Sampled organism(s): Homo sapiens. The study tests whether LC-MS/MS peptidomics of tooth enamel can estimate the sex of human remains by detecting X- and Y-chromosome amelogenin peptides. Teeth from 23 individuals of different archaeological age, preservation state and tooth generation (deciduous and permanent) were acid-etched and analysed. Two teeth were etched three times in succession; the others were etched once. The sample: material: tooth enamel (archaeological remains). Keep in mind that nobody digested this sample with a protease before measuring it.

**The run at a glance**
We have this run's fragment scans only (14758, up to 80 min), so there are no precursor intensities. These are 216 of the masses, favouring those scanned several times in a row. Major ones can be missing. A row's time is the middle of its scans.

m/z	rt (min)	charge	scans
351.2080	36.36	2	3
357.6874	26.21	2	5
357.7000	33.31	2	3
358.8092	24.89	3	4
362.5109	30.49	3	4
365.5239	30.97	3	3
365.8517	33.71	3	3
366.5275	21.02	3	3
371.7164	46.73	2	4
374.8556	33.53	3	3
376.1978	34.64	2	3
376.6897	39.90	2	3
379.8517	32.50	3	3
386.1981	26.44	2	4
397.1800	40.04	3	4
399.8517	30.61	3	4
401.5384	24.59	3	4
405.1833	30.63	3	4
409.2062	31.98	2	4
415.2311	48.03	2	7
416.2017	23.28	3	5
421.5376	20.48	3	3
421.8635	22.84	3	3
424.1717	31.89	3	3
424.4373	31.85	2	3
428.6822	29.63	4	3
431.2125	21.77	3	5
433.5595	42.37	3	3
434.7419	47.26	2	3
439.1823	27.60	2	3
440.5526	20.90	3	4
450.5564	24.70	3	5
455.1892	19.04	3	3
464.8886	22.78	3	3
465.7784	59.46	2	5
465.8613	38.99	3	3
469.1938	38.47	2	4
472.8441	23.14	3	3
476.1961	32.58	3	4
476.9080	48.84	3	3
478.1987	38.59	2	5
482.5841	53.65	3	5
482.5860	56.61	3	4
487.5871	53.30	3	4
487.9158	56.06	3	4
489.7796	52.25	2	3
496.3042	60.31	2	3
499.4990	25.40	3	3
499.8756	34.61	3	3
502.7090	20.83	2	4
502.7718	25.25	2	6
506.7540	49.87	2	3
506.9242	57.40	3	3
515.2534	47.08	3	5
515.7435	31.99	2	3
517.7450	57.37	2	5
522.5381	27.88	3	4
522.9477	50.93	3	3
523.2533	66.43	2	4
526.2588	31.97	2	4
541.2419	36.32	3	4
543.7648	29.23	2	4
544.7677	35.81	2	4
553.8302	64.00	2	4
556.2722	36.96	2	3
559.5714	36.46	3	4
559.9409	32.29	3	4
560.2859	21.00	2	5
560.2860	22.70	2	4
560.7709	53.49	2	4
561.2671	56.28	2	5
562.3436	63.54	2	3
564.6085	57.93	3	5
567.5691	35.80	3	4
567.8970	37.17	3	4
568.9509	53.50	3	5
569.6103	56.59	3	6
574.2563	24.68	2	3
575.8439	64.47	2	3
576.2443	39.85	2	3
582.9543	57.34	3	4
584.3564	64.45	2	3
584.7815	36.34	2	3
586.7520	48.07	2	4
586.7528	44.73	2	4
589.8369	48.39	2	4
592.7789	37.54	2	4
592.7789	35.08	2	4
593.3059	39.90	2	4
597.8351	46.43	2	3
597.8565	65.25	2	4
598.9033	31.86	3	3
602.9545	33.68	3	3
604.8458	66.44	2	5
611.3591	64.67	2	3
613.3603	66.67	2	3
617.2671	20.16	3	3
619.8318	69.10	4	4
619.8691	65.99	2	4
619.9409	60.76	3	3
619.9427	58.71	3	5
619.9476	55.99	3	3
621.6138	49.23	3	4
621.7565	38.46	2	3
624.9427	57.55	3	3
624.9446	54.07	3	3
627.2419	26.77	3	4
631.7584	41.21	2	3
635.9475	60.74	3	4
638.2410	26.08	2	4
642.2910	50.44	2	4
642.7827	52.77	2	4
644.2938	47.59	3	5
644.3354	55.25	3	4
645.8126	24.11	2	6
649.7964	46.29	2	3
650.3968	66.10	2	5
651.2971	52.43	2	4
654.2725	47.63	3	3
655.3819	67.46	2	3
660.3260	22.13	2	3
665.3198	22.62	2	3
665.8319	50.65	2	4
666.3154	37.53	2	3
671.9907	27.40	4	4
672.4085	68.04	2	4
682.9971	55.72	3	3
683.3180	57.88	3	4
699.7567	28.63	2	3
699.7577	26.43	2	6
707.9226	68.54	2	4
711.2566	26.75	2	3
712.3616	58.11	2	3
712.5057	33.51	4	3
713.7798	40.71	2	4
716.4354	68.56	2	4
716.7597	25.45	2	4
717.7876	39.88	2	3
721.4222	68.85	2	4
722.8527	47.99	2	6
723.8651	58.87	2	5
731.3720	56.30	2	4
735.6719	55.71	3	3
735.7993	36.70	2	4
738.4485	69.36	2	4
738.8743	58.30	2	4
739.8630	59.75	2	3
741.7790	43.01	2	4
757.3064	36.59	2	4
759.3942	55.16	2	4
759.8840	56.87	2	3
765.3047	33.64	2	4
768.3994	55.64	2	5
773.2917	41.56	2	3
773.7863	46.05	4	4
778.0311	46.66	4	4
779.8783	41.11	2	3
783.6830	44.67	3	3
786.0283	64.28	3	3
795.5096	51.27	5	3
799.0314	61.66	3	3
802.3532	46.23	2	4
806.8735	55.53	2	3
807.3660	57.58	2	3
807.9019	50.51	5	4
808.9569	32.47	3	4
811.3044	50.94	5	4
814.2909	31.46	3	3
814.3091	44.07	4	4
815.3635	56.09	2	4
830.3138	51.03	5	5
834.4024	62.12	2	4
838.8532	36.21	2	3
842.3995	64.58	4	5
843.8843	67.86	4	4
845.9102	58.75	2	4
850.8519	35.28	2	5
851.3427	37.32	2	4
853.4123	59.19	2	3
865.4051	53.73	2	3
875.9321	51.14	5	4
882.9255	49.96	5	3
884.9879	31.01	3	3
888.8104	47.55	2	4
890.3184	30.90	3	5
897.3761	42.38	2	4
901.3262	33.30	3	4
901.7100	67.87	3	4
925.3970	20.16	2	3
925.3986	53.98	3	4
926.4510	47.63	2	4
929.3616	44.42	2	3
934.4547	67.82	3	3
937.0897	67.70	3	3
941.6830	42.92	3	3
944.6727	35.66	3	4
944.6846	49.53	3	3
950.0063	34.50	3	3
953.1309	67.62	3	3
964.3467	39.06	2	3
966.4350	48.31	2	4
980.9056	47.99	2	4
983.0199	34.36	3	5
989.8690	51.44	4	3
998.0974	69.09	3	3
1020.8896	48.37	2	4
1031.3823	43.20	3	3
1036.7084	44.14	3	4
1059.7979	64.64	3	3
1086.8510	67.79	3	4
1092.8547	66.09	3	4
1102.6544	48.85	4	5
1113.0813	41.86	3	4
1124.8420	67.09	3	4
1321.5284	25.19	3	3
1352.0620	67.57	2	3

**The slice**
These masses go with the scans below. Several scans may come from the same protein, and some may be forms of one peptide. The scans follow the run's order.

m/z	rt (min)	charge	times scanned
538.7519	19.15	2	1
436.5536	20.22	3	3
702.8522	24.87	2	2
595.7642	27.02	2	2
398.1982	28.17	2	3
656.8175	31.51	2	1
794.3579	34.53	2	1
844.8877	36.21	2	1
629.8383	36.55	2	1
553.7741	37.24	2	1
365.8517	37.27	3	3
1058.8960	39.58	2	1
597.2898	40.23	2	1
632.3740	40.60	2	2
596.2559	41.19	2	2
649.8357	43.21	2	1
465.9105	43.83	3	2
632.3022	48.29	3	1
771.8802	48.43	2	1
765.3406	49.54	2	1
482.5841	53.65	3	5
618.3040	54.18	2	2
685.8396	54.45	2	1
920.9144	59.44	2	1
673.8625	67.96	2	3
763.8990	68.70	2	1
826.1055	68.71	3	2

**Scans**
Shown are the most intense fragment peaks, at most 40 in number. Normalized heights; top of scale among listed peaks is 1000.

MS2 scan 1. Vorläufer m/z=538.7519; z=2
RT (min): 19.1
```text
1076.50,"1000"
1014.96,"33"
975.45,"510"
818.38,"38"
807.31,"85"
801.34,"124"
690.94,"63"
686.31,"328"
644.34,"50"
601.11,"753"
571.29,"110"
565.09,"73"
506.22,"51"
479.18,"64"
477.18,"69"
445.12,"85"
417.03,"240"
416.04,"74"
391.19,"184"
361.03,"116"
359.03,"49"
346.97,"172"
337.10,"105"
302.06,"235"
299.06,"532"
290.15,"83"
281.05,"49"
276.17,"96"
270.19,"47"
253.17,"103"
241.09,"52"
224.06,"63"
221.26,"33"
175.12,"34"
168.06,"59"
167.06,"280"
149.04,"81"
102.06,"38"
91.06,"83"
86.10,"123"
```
First choice: IREGDDDRT
Probability correct: 0.98
From: Clusterin (CLU, P10909)
Marked peaks:
parent	1076.50
b6	686.31
y3	391.19
b7	801.34
imm L/I	86.10
b5	571.29
b2-NH3	253.17
y2	276.17
y7	807.31
y4	506.22
b2	270.19
y1-H2O	102.06

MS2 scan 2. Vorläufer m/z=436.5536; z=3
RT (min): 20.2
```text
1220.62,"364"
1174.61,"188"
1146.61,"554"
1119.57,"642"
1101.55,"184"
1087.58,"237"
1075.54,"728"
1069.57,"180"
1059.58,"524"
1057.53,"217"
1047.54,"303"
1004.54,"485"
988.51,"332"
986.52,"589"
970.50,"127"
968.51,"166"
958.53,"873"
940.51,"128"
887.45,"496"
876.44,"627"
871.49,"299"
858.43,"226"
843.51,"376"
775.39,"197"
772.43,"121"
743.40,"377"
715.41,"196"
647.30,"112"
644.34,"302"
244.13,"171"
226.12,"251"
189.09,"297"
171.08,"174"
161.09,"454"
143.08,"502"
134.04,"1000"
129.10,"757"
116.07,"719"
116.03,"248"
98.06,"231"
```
First choice: STDKTKREEVD
Probability correct: 0.99
From: Amelogenin, X isoform (AMELX, Q99217)
Marked peaks:
y1	134.04
b9	1075.54
y9	1119.57
y7	876.44
y8-H2O	986.52
a10	1146.61
y8	1004.54
a2	161.09
y10	1220.62
a9	1047.54
b2	189.09
y1-H2O	116.03
y7-H2O	858.43
b9-H2O	1057.53
y6	775.39
b10	1174.61
y9-H2O	1101.55
b2-H2O	171.08
internal DK	244.13
y5	647.30

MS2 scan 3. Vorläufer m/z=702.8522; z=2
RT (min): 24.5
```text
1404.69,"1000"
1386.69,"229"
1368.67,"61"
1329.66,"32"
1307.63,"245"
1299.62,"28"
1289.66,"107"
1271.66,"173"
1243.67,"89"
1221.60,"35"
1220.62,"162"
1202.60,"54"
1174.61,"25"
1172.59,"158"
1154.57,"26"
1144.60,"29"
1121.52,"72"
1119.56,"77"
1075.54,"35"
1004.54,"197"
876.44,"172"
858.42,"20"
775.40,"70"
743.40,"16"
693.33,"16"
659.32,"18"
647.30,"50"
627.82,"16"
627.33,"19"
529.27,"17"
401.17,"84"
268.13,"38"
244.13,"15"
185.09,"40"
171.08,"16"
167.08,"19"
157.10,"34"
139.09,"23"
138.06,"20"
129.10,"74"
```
Relative to scan 2, the neutral mass is about 97.05 Da heavier. The peaks in common include scan 2's y5, y6, y7, y8, y9 and y10. Moved by the same mass: scan 2's b9 to 1172.59 (b10 here), b10 to 1271.66 (b11 here).
First choice: PSTDKTKREEVD
Probability correct: 0.99
From: Amelogenin, X isoform (AMELX, Q99217)
Marked peaks:
parent	1404.69
y11	1307.63
y8	1004.54
b11	1271.66
y7	876.44
y10	1220.62
b10	1172.59
a11	1243.67
b4	401.17
y9	1119.56
y6	775.40
y10-H2O	1202.60
y5	647.30
b2	185.09
b3-H2O	268.13
a2	157.10
a10	1144.60
b10-H2O	1154.57
b11-H2O 2+	627.33
b2-H2O	167.08
b5	529.27
b11-NH3 2+	627.82
internal DK	244.13

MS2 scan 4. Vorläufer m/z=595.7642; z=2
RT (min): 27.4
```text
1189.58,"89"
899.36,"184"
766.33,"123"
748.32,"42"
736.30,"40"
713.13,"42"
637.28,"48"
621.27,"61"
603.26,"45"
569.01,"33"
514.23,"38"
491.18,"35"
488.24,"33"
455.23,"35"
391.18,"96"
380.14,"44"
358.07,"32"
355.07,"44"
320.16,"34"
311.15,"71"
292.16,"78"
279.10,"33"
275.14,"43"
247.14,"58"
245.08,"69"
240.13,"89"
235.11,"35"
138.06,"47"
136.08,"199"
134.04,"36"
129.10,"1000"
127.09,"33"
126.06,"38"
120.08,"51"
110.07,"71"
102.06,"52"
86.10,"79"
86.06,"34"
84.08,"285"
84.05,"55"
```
First choice: YKYDTEKED
Probability correct: 0.99
From: Matrix metalloproteinase-20 (MMP20, O60882)
Marked peaks:
imm K-NH3	84.08
imm Y	136.08
y7	899.36
y3	391.18
b2	292.16
y2-H2O	245.08
y5	621.27
imm E-H2O	84.05
imm E	102.06
y5-H2O	603.26
internal YDT	380.14
b2-NH3	275.14
y6	736.30
y8 2+	514.23
y1	134.04
b3	455.23
internal TEKE	488.24

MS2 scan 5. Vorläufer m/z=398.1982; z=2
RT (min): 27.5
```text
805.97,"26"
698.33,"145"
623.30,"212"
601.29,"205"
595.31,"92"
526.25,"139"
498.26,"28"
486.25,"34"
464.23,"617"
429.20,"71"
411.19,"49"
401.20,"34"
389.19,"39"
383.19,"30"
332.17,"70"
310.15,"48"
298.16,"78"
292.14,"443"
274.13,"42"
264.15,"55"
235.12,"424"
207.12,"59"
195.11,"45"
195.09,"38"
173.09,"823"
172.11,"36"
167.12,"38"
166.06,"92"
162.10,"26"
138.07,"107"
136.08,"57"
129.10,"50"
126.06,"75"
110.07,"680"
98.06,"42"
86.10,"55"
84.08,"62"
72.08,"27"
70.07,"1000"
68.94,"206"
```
First choice: PPHPGHPG
Probability correct: 0.98
From: Amelogenin, X isoform (AMELX, Q99217) (or a close relative)
Marked peaks:
imm P	70.07
y2	173.09
imm H	110.07
y5	464.23
y3-H2O	292.14
internal PH	235.12
b6	623.30
y6	601.29
y7	698.33
internal PHPGH	526.25
a6	595.31
internal HPGH	429.20
b3	332.17
internal PH-CO	207.12
y3	310.15
b2	195.11
parent-H2O 2+	389.19
internal GH	195.09
a2	167.12
b5	486.25

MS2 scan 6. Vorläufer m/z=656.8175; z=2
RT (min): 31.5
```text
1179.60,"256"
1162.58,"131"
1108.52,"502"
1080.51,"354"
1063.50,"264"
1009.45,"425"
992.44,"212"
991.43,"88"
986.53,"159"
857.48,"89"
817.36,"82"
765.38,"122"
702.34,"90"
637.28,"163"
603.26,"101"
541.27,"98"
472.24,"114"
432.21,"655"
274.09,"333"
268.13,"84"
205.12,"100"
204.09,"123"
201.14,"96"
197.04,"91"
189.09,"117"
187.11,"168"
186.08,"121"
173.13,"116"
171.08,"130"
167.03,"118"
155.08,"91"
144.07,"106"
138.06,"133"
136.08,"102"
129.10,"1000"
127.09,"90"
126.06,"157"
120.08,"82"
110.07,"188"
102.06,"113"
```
First choice: KYDTEKEDVVS
Probability correct: 0.90
From: Matrix metalloproteinase-20 (MMP20, O60882)
Marked peaks:
b9	1108.52
b8	1009.45
y2-H2O	187.11
b5	637.28
b6	765.38
internal KEDV	472.24
imm E	102.06
imm Y	136.08
y2	205.12
b8-H2O	991.43

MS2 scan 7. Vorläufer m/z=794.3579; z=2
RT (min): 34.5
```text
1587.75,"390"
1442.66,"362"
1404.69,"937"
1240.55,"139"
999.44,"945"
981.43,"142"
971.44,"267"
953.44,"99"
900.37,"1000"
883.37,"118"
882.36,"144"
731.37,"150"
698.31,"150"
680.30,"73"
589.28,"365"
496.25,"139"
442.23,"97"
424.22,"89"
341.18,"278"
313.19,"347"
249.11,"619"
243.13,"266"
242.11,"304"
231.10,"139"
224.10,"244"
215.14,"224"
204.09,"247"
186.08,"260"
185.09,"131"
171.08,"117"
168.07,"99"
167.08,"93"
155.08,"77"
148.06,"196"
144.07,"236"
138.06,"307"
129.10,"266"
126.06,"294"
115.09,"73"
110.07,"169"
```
First choice: VASHTSDSDVPSGVTE
Probability correct: 0.90
From: Clusterin (CLU, P10909)
Marked peaks:
b9	900.37
b10	999.44
y2	249.11
y6	589.28
internal PSG	242.11
internal VPSG	341.18
a10	971.44
internal PSG-H2O	224.10
y1	148.06
imm H	110.07
b7	698.31
b9-H2O	882.36
b10-H2O	981.43
y2-H2O	231.10
b13	1240.55
b5	496.25
internal PSGVT	442.23
b7-H2O	680.30

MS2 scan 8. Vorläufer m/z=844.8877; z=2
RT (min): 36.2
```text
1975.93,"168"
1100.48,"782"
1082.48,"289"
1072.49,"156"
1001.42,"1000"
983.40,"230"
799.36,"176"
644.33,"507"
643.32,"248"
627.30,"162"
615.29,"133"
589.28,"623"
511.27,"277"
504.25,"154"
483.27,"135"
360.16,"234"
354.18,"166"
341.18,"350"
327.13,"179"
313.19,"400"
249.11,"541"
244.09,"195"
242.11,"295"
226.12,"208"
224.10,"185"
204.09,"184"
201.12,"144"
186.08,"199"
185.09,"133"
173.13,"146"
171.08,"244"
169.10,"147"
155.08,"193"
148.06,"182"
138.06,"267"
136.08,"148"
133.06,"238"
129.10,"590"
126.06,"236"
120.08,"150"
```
Compared with scan 7, the neutral mass is about 101.06 Da heavier. Shared peaks include scan 7's y1, y2 and y6. Shifted by that mass: that scan's b7 to 799.36 (b8 here), b9 to 1001.42 (b10 here), b10 to 1100.48 (b11 here).
First choice: TVASHTSDSDVPSGVTE
Probability correct: 0.90
From: Clusterin (CLU, P10909)
Marked peaks:
b10	1001.42
b11	1100.48
y6	589.28
y2	249.11
b4-H2O	341.18
internal PSG	242.11
b11-H2O	1082.48
b10-H2O	983.40
internal PSG-H2O	224.10
y1	148.06
b8	799.36
a11	1072.49
a2	173.13
b2	201.12
internal PS	185.09

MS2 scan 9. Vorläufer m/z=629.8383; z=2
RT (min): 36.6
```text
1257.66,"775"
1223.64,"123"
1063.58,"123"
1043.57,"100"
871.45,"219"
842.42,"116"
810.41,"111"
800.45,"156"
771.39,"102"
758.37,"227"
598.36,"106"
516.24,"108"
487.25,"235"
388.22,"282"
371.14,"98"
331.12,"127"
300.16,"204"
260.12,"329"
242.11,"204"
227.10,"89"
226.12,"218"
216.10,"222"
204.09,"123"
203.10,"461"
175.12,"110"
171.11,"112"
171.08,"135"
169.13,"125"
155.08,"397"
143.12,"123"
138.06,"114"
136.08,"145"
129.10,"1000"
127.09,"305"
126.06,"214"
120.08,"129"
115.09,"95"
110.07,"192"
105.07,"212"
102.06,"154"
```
First choice: SQDKGIEIKGPS
Probability correct: 0.99
From: Dentin sialophosphoprotein (DSPP, Q9NZW4)
Marked peaks:
y2	203.10
y3	260.12
y4	388.22
b7	758.37
b2	216.10
b8	871.45
y3-H2O	242.11
internal GIE	300.16
y8	800.45
imm E	102.06
b3	331.12
b5	516.24
y10	1043.57

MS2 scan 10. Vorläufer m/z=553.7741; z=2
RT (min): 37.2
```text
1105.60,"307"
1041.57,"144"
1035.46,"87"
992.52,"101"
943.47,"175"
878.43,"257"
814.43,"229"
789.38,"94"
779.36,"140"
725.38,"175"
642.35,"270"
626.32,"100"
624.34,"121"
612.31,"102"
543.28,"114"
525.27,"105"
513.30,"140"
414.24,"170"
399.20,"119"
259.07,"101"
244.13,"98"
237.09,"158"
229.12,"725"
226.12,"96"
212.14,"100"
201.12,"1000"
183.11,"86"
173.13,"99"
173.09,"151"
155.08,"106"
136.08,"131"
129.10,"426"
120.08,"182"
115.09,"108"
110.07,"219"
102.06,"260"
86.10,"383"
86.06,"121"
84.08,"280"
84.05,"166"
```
First choice: VEVDKAVEM[Oxidation]A
Probability correct: 0.90
From: Matrix metalloproteinase-20 (MMP20, O60882)
Marked peaks:
a2	201.12
b2	229.12
imm K-NH3	84.08
b6	642.35
imm E	102.06
y8	878.43
y8-CH4SO	814.43
y9-CH4SO	943.47
internal VDKA	414.24
imm E-H2O	84.05
y2	237.09
y2-CH4SO	173.09
y7	779.36
b6-H2O	624.34

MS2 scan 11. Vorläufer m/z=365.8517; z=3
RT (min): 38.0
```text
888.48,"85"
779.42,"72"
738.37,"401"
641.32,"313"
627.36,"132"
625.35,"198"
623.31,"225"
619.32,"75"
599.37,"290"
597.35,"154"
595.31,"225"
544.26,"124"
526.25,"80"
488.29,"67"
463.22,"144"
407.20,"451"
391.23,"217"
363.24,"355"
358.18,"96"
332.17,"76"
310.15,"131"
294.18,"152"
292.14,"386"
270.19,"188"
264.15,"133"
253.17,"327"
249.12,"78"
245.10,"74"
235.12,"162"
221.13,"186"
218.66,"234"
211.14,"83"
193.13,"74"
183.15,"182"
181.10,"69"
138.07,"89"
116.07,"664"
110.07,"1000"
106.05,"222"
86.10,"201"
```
First choice: M[Oxidation]PLPPHPGHP
Probability correct: 0.99
From: Amelogenin, X isoform (AMELX, Q99217) (or a close relative)
Marked peaks:
imm H	110.07
y1	116.07
y4	407.20
y7	738.37
y3-H2O	292.14
y6	641.32
internal PPHPGH	623.31
b4-CH4SO	391.23
imm L/I	86.10
b6-CH4SO	625.35
internal PL-CO	183.15
y2-H2O	235.12
b3-CH4SO	294.18
y3	310.15
y5	544.26
b3	358.18
internal PL	211.14
internal PHPGH	526.25
internal PPH	332.17
b2	245.10
b8-CH4SO	779.42
b2-CH4SO	181.10
b5-CH4SO	488.29

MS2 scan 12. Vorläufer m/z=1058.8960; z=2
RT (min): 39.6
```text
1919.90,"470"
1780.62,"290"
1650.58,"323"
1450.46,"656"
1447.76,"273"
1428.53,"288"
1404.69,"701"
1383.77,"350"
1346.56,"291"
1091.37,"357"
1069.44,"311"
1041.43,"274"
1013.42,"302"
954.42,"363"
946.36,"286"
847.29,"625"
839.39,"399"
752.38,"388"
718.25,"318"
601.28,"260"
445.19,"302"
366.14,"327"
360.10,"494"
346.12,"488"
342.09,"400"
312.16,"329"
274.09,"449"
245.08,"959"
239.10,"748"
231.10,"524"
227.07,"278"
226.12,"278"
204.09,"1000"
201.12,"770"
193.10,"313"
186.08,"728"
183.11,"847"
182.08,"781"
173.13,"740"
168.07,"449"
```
First choice: VTEDDEDEDDDKEDEVGY
Probability correct: 0.99
From: Testican-1 (SPOCK1, Q08629)
Marked peaks:
b2-H2O	183.11
y1	182.08
b2	201.12
y2	239.10
a2	173.13
internal EDD	360.10
internal TED	346.12
internal EDD-H2O	342.09
y7	839.39
b3-H2O	312.16
b14	1650.58
y9	1069.44
b4	445.19
y12	1428.53

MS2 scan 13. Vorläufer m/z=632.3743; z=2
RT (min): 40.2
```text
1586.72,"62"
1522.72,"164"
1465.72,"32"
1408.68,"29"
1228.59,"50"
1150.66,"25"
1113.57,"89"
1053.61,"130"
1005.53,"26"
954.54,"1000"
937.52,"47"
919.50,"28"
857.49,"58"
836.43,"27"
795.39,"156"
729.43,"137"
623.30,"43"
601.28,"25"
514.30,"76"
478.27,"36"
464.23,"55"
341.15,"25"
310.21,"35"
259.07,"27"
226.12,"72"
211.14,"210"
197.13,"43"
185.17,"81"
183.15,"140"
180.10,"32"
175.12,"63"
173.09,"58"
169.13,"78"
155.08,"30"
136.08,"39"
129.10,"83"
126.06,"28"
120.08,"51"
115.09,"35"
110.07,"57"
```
First choice: IPVPQSKPLER
Probability correct: 0.99
From: Dentin sialophosphoprotein (DSPP, Q9NZW4)
Marked peaks:
y8	954.54
b2	211.14
a2	183.15
y6	729.43
y9	1053.61
internal PV-CO	169.13
y4	514.30
internal PQ	226.12
y1	175.12
y7	857.49
y8-NH3	937.52
internal PV	197.13
b3	310.21
y10	1150.66

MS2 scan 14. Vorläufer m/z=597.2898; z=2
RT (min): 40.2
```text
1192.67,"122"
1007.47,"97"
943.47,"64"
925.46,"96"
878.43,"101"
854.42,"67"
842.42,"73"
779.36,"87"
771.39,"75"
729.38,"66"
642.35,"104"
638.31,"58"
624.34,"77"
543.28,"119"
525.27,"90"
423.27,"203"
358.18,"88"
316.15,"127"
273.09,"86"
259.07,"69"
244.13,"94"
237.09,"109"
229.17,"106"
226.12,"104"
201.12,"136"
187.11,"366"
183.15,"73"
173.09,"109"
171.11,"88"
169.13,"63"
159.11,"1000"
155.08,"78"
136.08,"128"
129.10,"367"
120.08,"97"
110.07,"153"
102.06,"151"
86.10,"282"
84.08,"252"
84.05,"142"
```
Against scan 10, the neutral mass is about 87.03 Da heavier. The peaks in common include that scan's y2, y7 and y8. Moved by the same mass: scan 10's b2 to 316.15 (b3 here), b6 to 729.38 (b7 here).
First choice: SVEVDKAVEM[Oxidation]A
Probability correct: 0.99
From: Matrix metalloproteinase-20 (MMP20, O60882)
Marked peaks:
a2	159.11
b2	187.11
imm K-NH3	84.08
imm E	102.06
imm E-H2O	84.05
b3	316.15
y2-CH4SO	173.09
y2	237.09
y8	878.43
y9	1007.47
y7	779.36
b7	729.38
y9-CH4SO	943.47

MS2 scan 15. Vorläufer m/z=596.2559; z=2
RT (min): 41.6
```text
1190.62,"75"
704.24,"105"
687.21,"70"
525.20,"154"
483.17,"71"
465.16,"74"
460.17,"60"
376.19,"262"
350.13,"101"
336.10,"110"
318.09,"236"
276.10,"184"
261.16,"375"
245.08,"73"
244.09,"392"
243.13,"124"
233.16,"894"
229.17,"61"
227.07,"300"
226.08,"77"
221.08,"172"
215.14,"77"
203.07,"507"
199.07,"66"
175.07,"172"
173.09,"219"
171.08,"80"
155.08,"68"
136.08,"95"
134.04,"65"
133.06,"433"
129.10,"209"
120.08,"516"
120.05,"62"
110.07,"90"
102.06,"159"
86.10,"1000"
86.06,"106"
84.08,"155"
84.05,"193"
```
First choice: TDNEDEIIEN
Probability correct: 0.90
From: Dentin sialophosphoprotein (DSPP, Q9NZW4)
Marked peaks:
imm L/I	86.10
y1	133.06
y2-H2O	244.09
imm E-H2O	84.05
imm E	102.06
b6	704.24
y2-NH3	245.08
b6-NH3	687.21
b2-H2O	199.07
b4	460.17

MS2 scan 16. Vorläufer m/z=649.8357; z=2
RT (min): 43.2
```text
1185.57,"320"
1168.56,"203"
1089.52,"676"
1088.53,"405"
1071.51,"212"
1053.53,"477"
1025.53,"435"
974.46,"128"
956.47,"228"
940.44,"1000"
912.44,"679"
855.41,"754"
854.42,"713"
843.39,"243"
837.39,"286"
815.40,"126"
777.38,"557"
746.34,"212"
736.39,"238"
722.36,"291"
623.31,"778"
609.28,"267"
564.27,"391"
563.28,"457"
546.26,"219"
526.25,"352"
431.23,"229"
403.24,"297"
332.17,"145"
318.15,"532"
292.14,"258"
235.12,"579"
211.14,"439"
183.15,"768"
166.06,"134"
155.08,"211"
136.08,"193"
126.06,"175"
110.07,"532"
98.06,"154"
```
First choice: LPPHPGHPGYIN
Probability correct: 0.90
From: Amelogenin, X isoform (AMELX, Q99217) (or a close relative)
Marked peaks:
internal PPHPGH	623.31
a2	183.15
y8	854.42
imm H	110.07
internal PGY	318.15
b10	1053.53
y5	563.28
b2	211.14
a10	1025.53
y10	1088.53
internal PHPGH	526.25
y8-NH3	837.39
internal PGHPGY	609.28
internal HPG	292.14
b7	736.39
internal PGYI	431.23
y5-NH3	546.26
y10-NH3	1071.51
y11-NH3	1168.56
imm Y	136.08
internal PPH	332.17

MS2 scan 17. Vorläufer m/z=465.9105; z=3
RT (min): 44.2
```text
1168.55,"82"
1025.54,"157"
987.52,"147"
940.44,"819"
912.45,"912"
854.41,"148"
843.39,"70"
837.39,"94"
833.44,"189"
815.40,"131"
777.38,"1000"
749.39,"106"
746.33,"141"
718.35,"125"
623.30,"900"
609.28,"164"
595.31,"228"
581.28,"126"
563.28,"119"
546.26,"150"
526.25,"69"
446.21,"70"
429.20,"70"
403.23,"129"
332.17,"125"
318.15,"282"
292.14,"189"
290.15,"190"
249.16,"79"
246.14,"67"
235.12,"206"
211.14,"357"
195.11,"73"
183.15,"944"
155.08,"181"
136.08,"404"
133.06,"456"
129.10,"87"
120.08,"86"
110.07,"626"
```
Compared with scan 16, the neutral mass is about 97.05 Da heavier. The peaks in common include scan 16's y5 and y8. Shifted by that mass: that scan's b7 to 833.44 (b8 here).
First choice: PLPPHPGHPGYIN
Probability correct: 0.99
From: Amelogenin, X isoform (AMELX, Q99217) (or a close relative)
Marked peaks:
a2	183.15
internal PPHPGH	623.30
imm H	110.07
y1	133.06
imm Y	136.08
b2	211.14
internal PGY	318.15
internal HPG	292.14
b8	833.44
internal PGHPGY	609.28
y5-NH3	546.26
y8	854.41
b10	987.52
internal PPH	332.17
y5	563.28
y8-NH3	837.39
y11-NH3	1168.55
internal PGHPG	446.21
internal HPGH	429.20
internal PHPGH	526.25
y2	246.14

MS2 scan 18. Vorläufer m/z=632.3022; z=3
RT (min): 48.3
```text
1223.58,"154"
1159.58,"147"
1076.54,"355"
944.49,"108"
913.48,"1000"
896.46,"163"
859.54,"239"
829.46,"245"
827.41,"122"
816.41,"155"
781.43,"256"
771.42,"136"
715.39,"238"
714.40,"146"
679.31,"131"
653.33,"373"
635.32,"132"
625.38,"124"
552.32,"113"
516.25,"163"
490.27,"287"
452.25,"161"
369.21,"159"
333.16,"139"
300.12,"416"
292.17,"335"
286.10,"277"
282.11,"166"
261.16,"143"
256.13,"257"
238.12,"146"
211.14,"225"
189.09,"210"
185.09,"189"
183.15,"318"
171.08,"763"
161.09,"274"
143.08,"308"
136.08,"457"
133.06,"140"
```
First choice: STDPSALM[Oxidation]YPTYKYKN
Probability correct: 0.99
From: Matrix metalloproteinase-20 (MMP20, O60882)
Marked peaks:
y7	913.48
b2-H2O	171.08
imm Y	136.08
internal DPS	300.12
internal PTYKY	653.33
y8	1076.54
internal YK	292.17
internal PTYK	490.27
b3-H2O	286.10
a2	161.09
internal PSA	256.13
internal PTYKYK	781.43
b2	189.09
internal PS	185.09
internal DPS-H2O	282.11
y7-NH3	896.46
internal PSALM[Oxidation]	516.25
internal PSAL	369.21
y9	1223.58
y9-CH4SO	1159.58
internal PSA-H2O	238.12
y2	261.16
y1	133.06
internal PSALM[Oxidation]Y	679.31
y4	552.32

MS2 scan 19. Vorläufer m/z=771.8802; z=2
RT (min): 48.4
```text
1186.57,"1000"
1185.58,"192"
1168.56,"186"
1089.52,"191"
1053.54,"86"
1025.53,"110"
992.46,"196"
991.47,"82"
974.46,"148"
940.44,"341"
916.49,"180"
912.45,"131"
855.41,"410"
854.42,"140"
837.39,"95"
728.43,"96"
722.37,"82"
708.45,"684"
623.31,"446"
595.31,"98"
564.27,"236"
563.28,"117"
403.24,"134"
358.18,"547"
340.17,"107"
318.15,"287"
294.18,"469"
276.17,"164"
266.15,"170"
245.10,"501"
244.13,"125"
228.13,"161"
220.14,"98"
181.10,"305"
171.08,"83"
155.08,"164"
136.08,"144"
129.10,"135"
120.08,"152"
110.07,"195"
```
Compared with scan 11, this peptide measures about 447.21 Da heavier. The peaks in common include that scan's b2 and b3. Moved by the same mass: scan 11's y1 to 563.28 (y5 here), y4 to 854.42 (y8 here), y5 to 991.47 (y9 here), y7 to 1185.58 (y11 here).
First choice: M[Oxidation]PLPPHPGHPGYIN
Probability correct: 0.90
From: Amelogenin, X isoform (AMELX, Q99217) (or a close relative)
Marked peaks:
b3	358.18
b2	245.10
b3-CH4SO	294.18
internal PPHPGH	623.31
b2-CH4SO	181.10
internal PGY	318.15
imm H	110.07
y11	1185.58
y11-NH3	1168.56
b9-CH4SO	916.49
y2-H2O	228.13
imm Y	136.08
y8	854.42
y5	563.28
b3-H2O	340.17
y8-NH3	837.39
y9	991.47

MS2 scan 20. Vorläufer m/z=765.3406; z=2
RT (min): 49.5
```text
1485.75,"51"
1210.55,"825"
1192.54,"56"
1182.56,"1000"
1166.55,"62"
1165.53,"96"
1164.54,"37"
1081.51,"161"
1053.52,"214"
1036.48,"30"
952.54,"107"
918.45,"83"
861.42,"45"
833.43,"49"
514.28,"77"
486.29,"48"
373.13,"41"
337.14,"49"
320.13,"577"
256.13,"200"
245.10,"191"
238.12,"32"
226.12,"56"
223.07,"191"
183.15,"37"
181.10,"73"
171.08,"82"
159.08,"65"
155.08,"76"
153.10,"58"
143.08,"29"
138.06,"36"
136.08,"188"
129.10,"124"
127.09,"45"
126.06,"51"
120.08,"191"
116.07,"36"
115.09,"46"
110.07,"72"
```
First choice: RPPYPSYGYEPM[Oxidation]G
Probability correct: 0.99
From: Amelogenin, X isoform (AMELX, Q99217)
Marked peaks:
a10	1182.56
b10	1210.55
y3	320.13
a9	1053.52
y3-CH4SO	256.13
y2	223.07
internal PM[Oxidation]	245.10
imm Y	136.08
b9	1081.51
b8	918.45
b4	514.28
y2-CH4SO	159.08
b10-H2O	1192.54
a7	833.43
a4	486.29
b7	861.42

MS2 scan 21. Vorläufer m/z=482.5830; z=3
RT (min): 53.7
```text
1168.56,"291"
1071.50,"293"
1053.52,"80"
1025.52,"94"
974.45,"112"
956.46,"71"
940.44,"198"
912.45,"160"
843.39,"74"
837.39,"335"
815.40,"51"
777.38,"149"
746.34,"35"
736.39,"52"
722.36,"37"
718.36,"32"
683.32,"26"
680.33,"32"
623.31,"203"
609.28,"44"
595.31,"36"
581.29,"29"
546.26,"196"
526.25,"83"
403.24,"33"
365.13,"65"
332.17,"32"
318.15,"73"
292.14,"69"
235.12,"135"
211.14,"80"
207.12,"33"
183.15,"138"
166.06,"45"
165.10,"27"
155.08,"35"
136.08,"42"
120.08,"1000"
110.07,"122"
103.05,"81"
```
Against scan 16, the neutral mass is about 147.07 Da heavier. Recurring here: scan 16's b2, b7 and b10.
First choice: LPPHPGHPGYINF
Probability correct: 0.85
Alternatives: other [0.15]
From: Amelogenin, X isoform (AMELX, Q99217) (or a close relative)
Marked peaks:
imm F	120.08
internal PPHPGH	623.31
a2	183.15
imm H	110.07
internal PHPGH	526.25
b10	1053.52
b2	211.14
internal PGY	318.15
internal HPG	292.14
b7	736.39
internal PGHPGY	609.28
imm Y	136.08
internal PPH	332.17

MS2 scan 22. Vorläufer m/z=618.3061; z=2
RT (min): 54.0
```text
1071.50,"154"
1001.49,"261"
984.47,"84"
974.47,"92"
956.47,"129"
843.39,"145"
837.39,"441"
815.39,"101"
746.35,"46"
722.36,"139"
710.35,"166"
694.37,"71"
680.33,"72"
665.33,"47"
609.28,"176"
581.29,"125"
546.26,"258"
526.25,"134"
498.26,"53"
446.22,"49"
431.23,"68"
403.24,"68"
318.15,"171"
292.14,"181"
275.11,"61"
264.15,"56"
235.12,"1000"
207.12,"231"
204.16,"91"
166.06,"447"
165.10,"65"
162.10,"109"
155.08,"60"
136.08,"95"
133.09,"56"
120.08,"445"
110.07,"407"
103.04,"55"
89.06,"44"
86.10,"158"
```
First choice: PHPGHPGYINF
Probability correct: 0.90
From: Amelogenin, X isoform (AMELX, Q99217) (or a close relative)
Marked peaks:
b2	235.12
imm F	120.08
imm H	110.07
y9	1001.49
a2	207.12
internal HPG	292.14
internal PGHPGY	609.28
internal PGY	318.15
y6	710.35
imm L/I	86.10
b8	843.39
b5	526.25
imm Y	136.08
y9-NH3	984.47
b7	680.33
internal PGYI	431.23
internal PG	155.08
a5	498.26
internal PGHPG	446.22

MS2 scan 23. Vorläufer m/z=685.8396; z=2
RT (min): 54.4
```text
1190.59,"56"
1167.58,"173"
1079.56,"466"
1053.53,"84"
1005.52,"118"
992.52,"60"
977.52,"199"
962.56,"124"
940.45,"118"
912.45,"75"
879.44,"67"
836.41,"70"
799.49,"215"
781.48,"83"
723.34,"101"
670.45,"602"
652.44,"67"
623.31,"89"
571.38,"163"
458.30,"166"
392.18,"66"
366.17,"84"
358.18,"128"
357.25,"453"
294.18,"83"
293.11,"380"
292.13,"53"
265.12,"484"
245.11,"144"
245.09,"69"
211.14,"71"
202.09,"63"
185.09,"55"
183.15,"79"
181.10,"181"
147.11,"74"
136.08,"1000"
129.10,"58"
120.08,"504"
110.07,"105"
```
First choice: YQSIRPPYPSY
Probability correct: 0.99
From: Amelogenin, X isoform (AMELX, Q99217)
Marked peaks:
imm Y	136.08
y9	1079.56
a8	977.52
b8	1005.52
y6	723.34
y3	366.17
y7	879.44
y8	992.52
y10-NH3	1190.59
b2	292.13

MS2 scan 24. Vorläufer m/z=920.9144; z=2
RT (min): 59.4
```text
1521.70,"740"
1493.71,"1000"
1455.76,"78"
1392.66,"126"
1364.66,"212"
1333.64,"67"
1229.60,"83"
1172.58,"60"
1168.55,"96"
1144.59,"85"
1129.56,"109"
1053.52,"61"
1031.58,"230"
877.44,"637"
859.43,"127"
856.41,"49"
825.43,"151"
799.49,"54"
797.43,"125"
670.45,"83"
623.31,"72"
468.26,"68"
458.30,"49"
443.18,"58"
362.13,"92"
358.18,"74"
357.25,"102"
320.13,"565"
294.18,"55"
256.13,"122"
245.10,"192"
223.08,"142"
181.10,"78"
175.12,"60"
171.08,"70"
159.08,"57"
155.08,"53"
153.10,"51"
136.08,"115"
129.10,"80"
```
Compared with scan 20, the neutral mass is about 311.15 Da heavier. Shared peaks include that scan's y2 and y3. Moved by the same mass: scan 20's b4 to 825.43 (b7 here), b7 to 1172.58 (b10 here), b8 to 1229.60 (b11 here), b9 to 1392.66 (b12 here), b10 to 1521.70 (b13 here).
First choice: [Gln->pyro-Glu]-QSIRPPYPSYGYEPM[Oxidation]G
Probability correct: 0.90
From: Amelogenin, X isoform (AMELX, Q99217)
Marked peaks:
a13	1493.71
b13	1521.70
y3	320.13
a12	1364.66
b7	825.43
y2	223.08
b12	1392.66
a7	797.43
y3-CH4SO	256.13
imm Y	136.08
b11	1229.60
a2	171.08
b4	468.26
b10	1172.58
y2-CH4SO	159.08

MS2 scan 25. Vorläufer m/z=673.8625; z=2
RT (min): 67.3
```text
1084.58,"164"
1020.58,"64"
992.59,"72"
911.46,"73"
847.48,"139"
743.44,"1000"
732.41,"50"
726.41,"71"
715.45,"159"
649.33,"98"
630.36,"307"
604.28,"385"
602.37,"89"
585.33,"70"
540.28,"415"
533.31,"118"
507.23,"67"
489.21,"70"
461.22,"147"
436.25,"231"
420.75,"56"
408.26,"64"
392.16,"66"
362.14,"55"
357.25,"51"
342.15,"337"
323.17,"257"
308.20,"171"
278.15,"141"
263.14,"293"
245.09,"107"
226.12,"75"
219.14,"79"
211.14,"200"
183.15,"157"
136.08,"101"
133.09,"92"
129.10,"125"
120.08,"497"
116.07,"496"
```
First choice: LPPQPPLPPM[Oxidation]FP
Probability correct: 0.99
From: Amelogenin, X isoform (AMELX, Q99217)
Marked peaks:
b7	743.44
imm F	120.08
y1	116.07
y5-CH4SO	540.28
y5	604.28
internal PPM[Oxidation]	342.15
b6	630.36
y2	263.14
internal PPQ	323.17
b4	436.25
b2	211.14
b3	308.20
b10	1084.58
a7	715.45
a2	183.15
y8-CH4SO	847.48
b5	533.31
internal PM[Oxidation]	245.09
internal PPLPPM[Oxidation]	649.33
a6	602.37
internal PQ	226.12
b7-NH3	726.41
y4-H2O	489.21
y4	507.23
y3-H2O	392.16
a4	408.26
b10-CH4SO	1020.58

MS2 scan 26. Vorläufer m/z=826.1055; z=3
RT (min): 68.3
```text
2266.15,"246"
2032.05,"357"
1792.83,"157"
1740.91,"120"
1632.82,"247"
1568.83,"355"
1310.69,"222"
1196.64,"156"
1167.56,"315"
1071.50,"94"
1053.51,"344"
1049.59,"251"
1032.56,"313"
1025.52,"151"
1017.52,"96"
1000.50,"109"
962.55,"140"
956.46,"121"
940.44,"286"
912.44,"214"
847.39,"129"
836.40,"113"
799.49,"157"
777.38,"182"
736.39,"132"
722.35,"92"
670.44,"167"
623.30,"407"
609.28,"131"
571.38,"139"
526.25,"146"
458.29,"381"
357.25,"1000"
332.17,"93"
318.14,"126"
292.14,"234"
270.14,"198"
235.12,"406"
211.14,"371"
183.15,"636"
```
Compared with scan 21, the neutral mass is about 1030.57 Da heavier. Recurring here: that scan's b2, b7 and b10.
First choice: LPPHPGHPGYINFSYEVLTPLK
Probability correct: 0.99
From: Amelogenin, X isoform (AMELX, Q99217)
Marked peaks:
y3	357.25
a2	183.15
internal PPHPGH	623.30
internal PH	235.12
y4	458.29
b2	211.14
y18	2032.05
y13-H2O	1568.83
b10	1053.51
y9-NH3	1032.56
y9	1049.59
y20	2266.15
internal HPG	292.14
y11	1310.69
y6	670.44
y7	799.49
y10	1196.64
a10	1025.52
internal PHPGH	526.25
y8	962.55
y5	571.38
b7	736.39
internal PGHPGY	609.28
internal PGY	318.14
y15	1740.91
internal PPH	332.17

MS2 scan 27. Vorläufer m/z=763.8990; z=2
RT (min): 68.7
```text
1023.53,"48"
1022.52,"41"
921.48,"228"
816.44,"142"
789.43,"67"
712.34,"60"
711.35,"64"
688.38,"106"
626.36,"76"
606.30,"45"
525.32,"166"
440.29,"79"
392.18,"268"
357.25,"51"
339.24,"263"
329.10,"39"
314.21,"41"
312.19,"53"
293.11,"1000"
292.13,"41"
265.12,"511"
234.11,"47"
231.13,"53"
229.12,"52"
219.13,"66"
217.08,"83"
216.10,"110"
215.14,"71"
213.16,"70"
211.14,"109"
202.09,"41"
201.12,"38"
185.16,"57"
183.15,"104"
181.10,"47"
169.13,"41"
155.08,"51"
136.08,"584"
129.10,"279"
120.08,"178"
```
First choice: YEVLTPLKWYQS
Probability correct: 0.99
From: Amelogenin, X isoform (AMELX, Q99217)
Marked peaks:
b2	293.11
imm Y	136.08
a2	265.12
b3	392.18
internal PLK	339.24
y7	921.48
internal PLKW	525.32
b7	816.44
y2-H2O	216.10
internal PL	211.14
internal PLKWY	688.38
internal PL-CO	183.15
y2-NH3	217.08
internal TPLK	440.29
internal LT	215.14
internal VL	213.16
y5	711.35
internal VL-CO	185.16
internal LTP	312.19
internal EV	229.12
y8 isotope	1023.53
y2	234.11
b5	606.30
y8	1022.52
internal YQ	292.13
internal VLT	314.21
internal EV-CO	201.12

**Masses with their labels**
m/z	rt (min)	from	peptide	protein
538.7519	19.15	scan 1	IREGDDDRT	CLU
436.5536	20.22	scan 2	STDKTKREEVD	AMELX
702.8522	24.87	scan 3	PSTDKTKREEVD	AMELX
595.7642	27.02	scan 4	YKYDTEKED	MMP20
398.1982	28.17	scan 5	PPHPGHPG	AMELX (or a close relative)
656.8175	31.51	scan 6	KYDTEKEDVVS	MMP20
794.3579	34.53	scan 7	VASHTSDSDVPSGVTE	CLU
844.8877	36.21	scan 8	TVASHTSDSDVPSGVTE	CLU
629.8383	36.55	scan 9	SQDKGIEIKGPS	DSPP
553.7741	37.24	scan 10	VEVDKAVEM[Oxidation]A	MMP20
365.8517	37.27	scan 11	M[Oxidation]PLPPHPGHP	AMELX (or a close relative)
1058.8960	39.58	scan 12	VTEDDEDEDDDKEDEVGY	SPOCK1
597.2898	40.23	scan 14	SVEVDKAVEM[Oxidation]A	MMP20
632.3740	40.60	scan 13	IPVPQSKPLER	DSPP
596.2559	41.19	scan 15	TDNEDEIIEN	DSPP
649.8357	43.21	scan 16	LPPHPGHPGYIN	AMELX (or a close relative)
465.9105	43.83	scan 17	PLPPHPGHPGYIN	AMELX (or a close relative)
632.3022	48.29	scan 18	STDPSALM[Oxidation]YPTYKYKN	MMP20
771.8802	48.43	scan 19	M[Oxidation]PLPPHPGHPGYIN	AMELX (or a close relative)
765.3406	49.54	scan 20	RPPYPSYGYEPM[Oxidation]G	AMELX
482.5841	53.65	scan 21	LPPHPGHPGYINF	AMELX (or a close relative)
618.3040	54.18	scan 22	PHPGHPGYINF	AMELX (or a close relative)
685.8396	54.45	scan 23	YQSIRPPYPSY	AMELX
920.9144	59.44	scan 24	[Gln->pyro-Glu]-QSIRPPYPSYGYEPM[Oxidation]G	AMELX
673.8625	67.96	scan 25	LPPQPPLPPM[Oxidation]FP	AMELX
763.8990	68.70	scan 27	YEVLTPLKWYQS	AMELX
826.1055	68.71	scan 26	LPPHPGHPGYINFSYEVLTPLK	AMELX

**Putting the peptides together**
- Scans 1, 7 and 8: 3 peptides of Clusterin (CLU, P10909). These scans cover residues 275-283 and 388-404 of its 449 residues.
- Scans 2, 3, 5, 11, 16, 17, 19, 20, 21, 22, 23, 24, 25, 26 and 27: 15 peptides of Amelogenin, X isoform (AMELX, Q99217). These scans cover residues 17-58, 152-163 and 180-191 of its 191 residues. 7 of the peptides could also come from a close relative.
- Scans 4, 6, 10, 14 and 18: 5 peptides of Matrix metalloproteinase-20 (MMP20, O60882). These scans cover residues 135-145, 237-252 and 462-473 of its 483 residues.
- Scans 9, 13 and 15: 3 peptides of Dentin sialophosphoprotein (DSPP, Q9NZW4). These scans cover residues 16-26, 193-202 and 371-382 of its 1301 residues.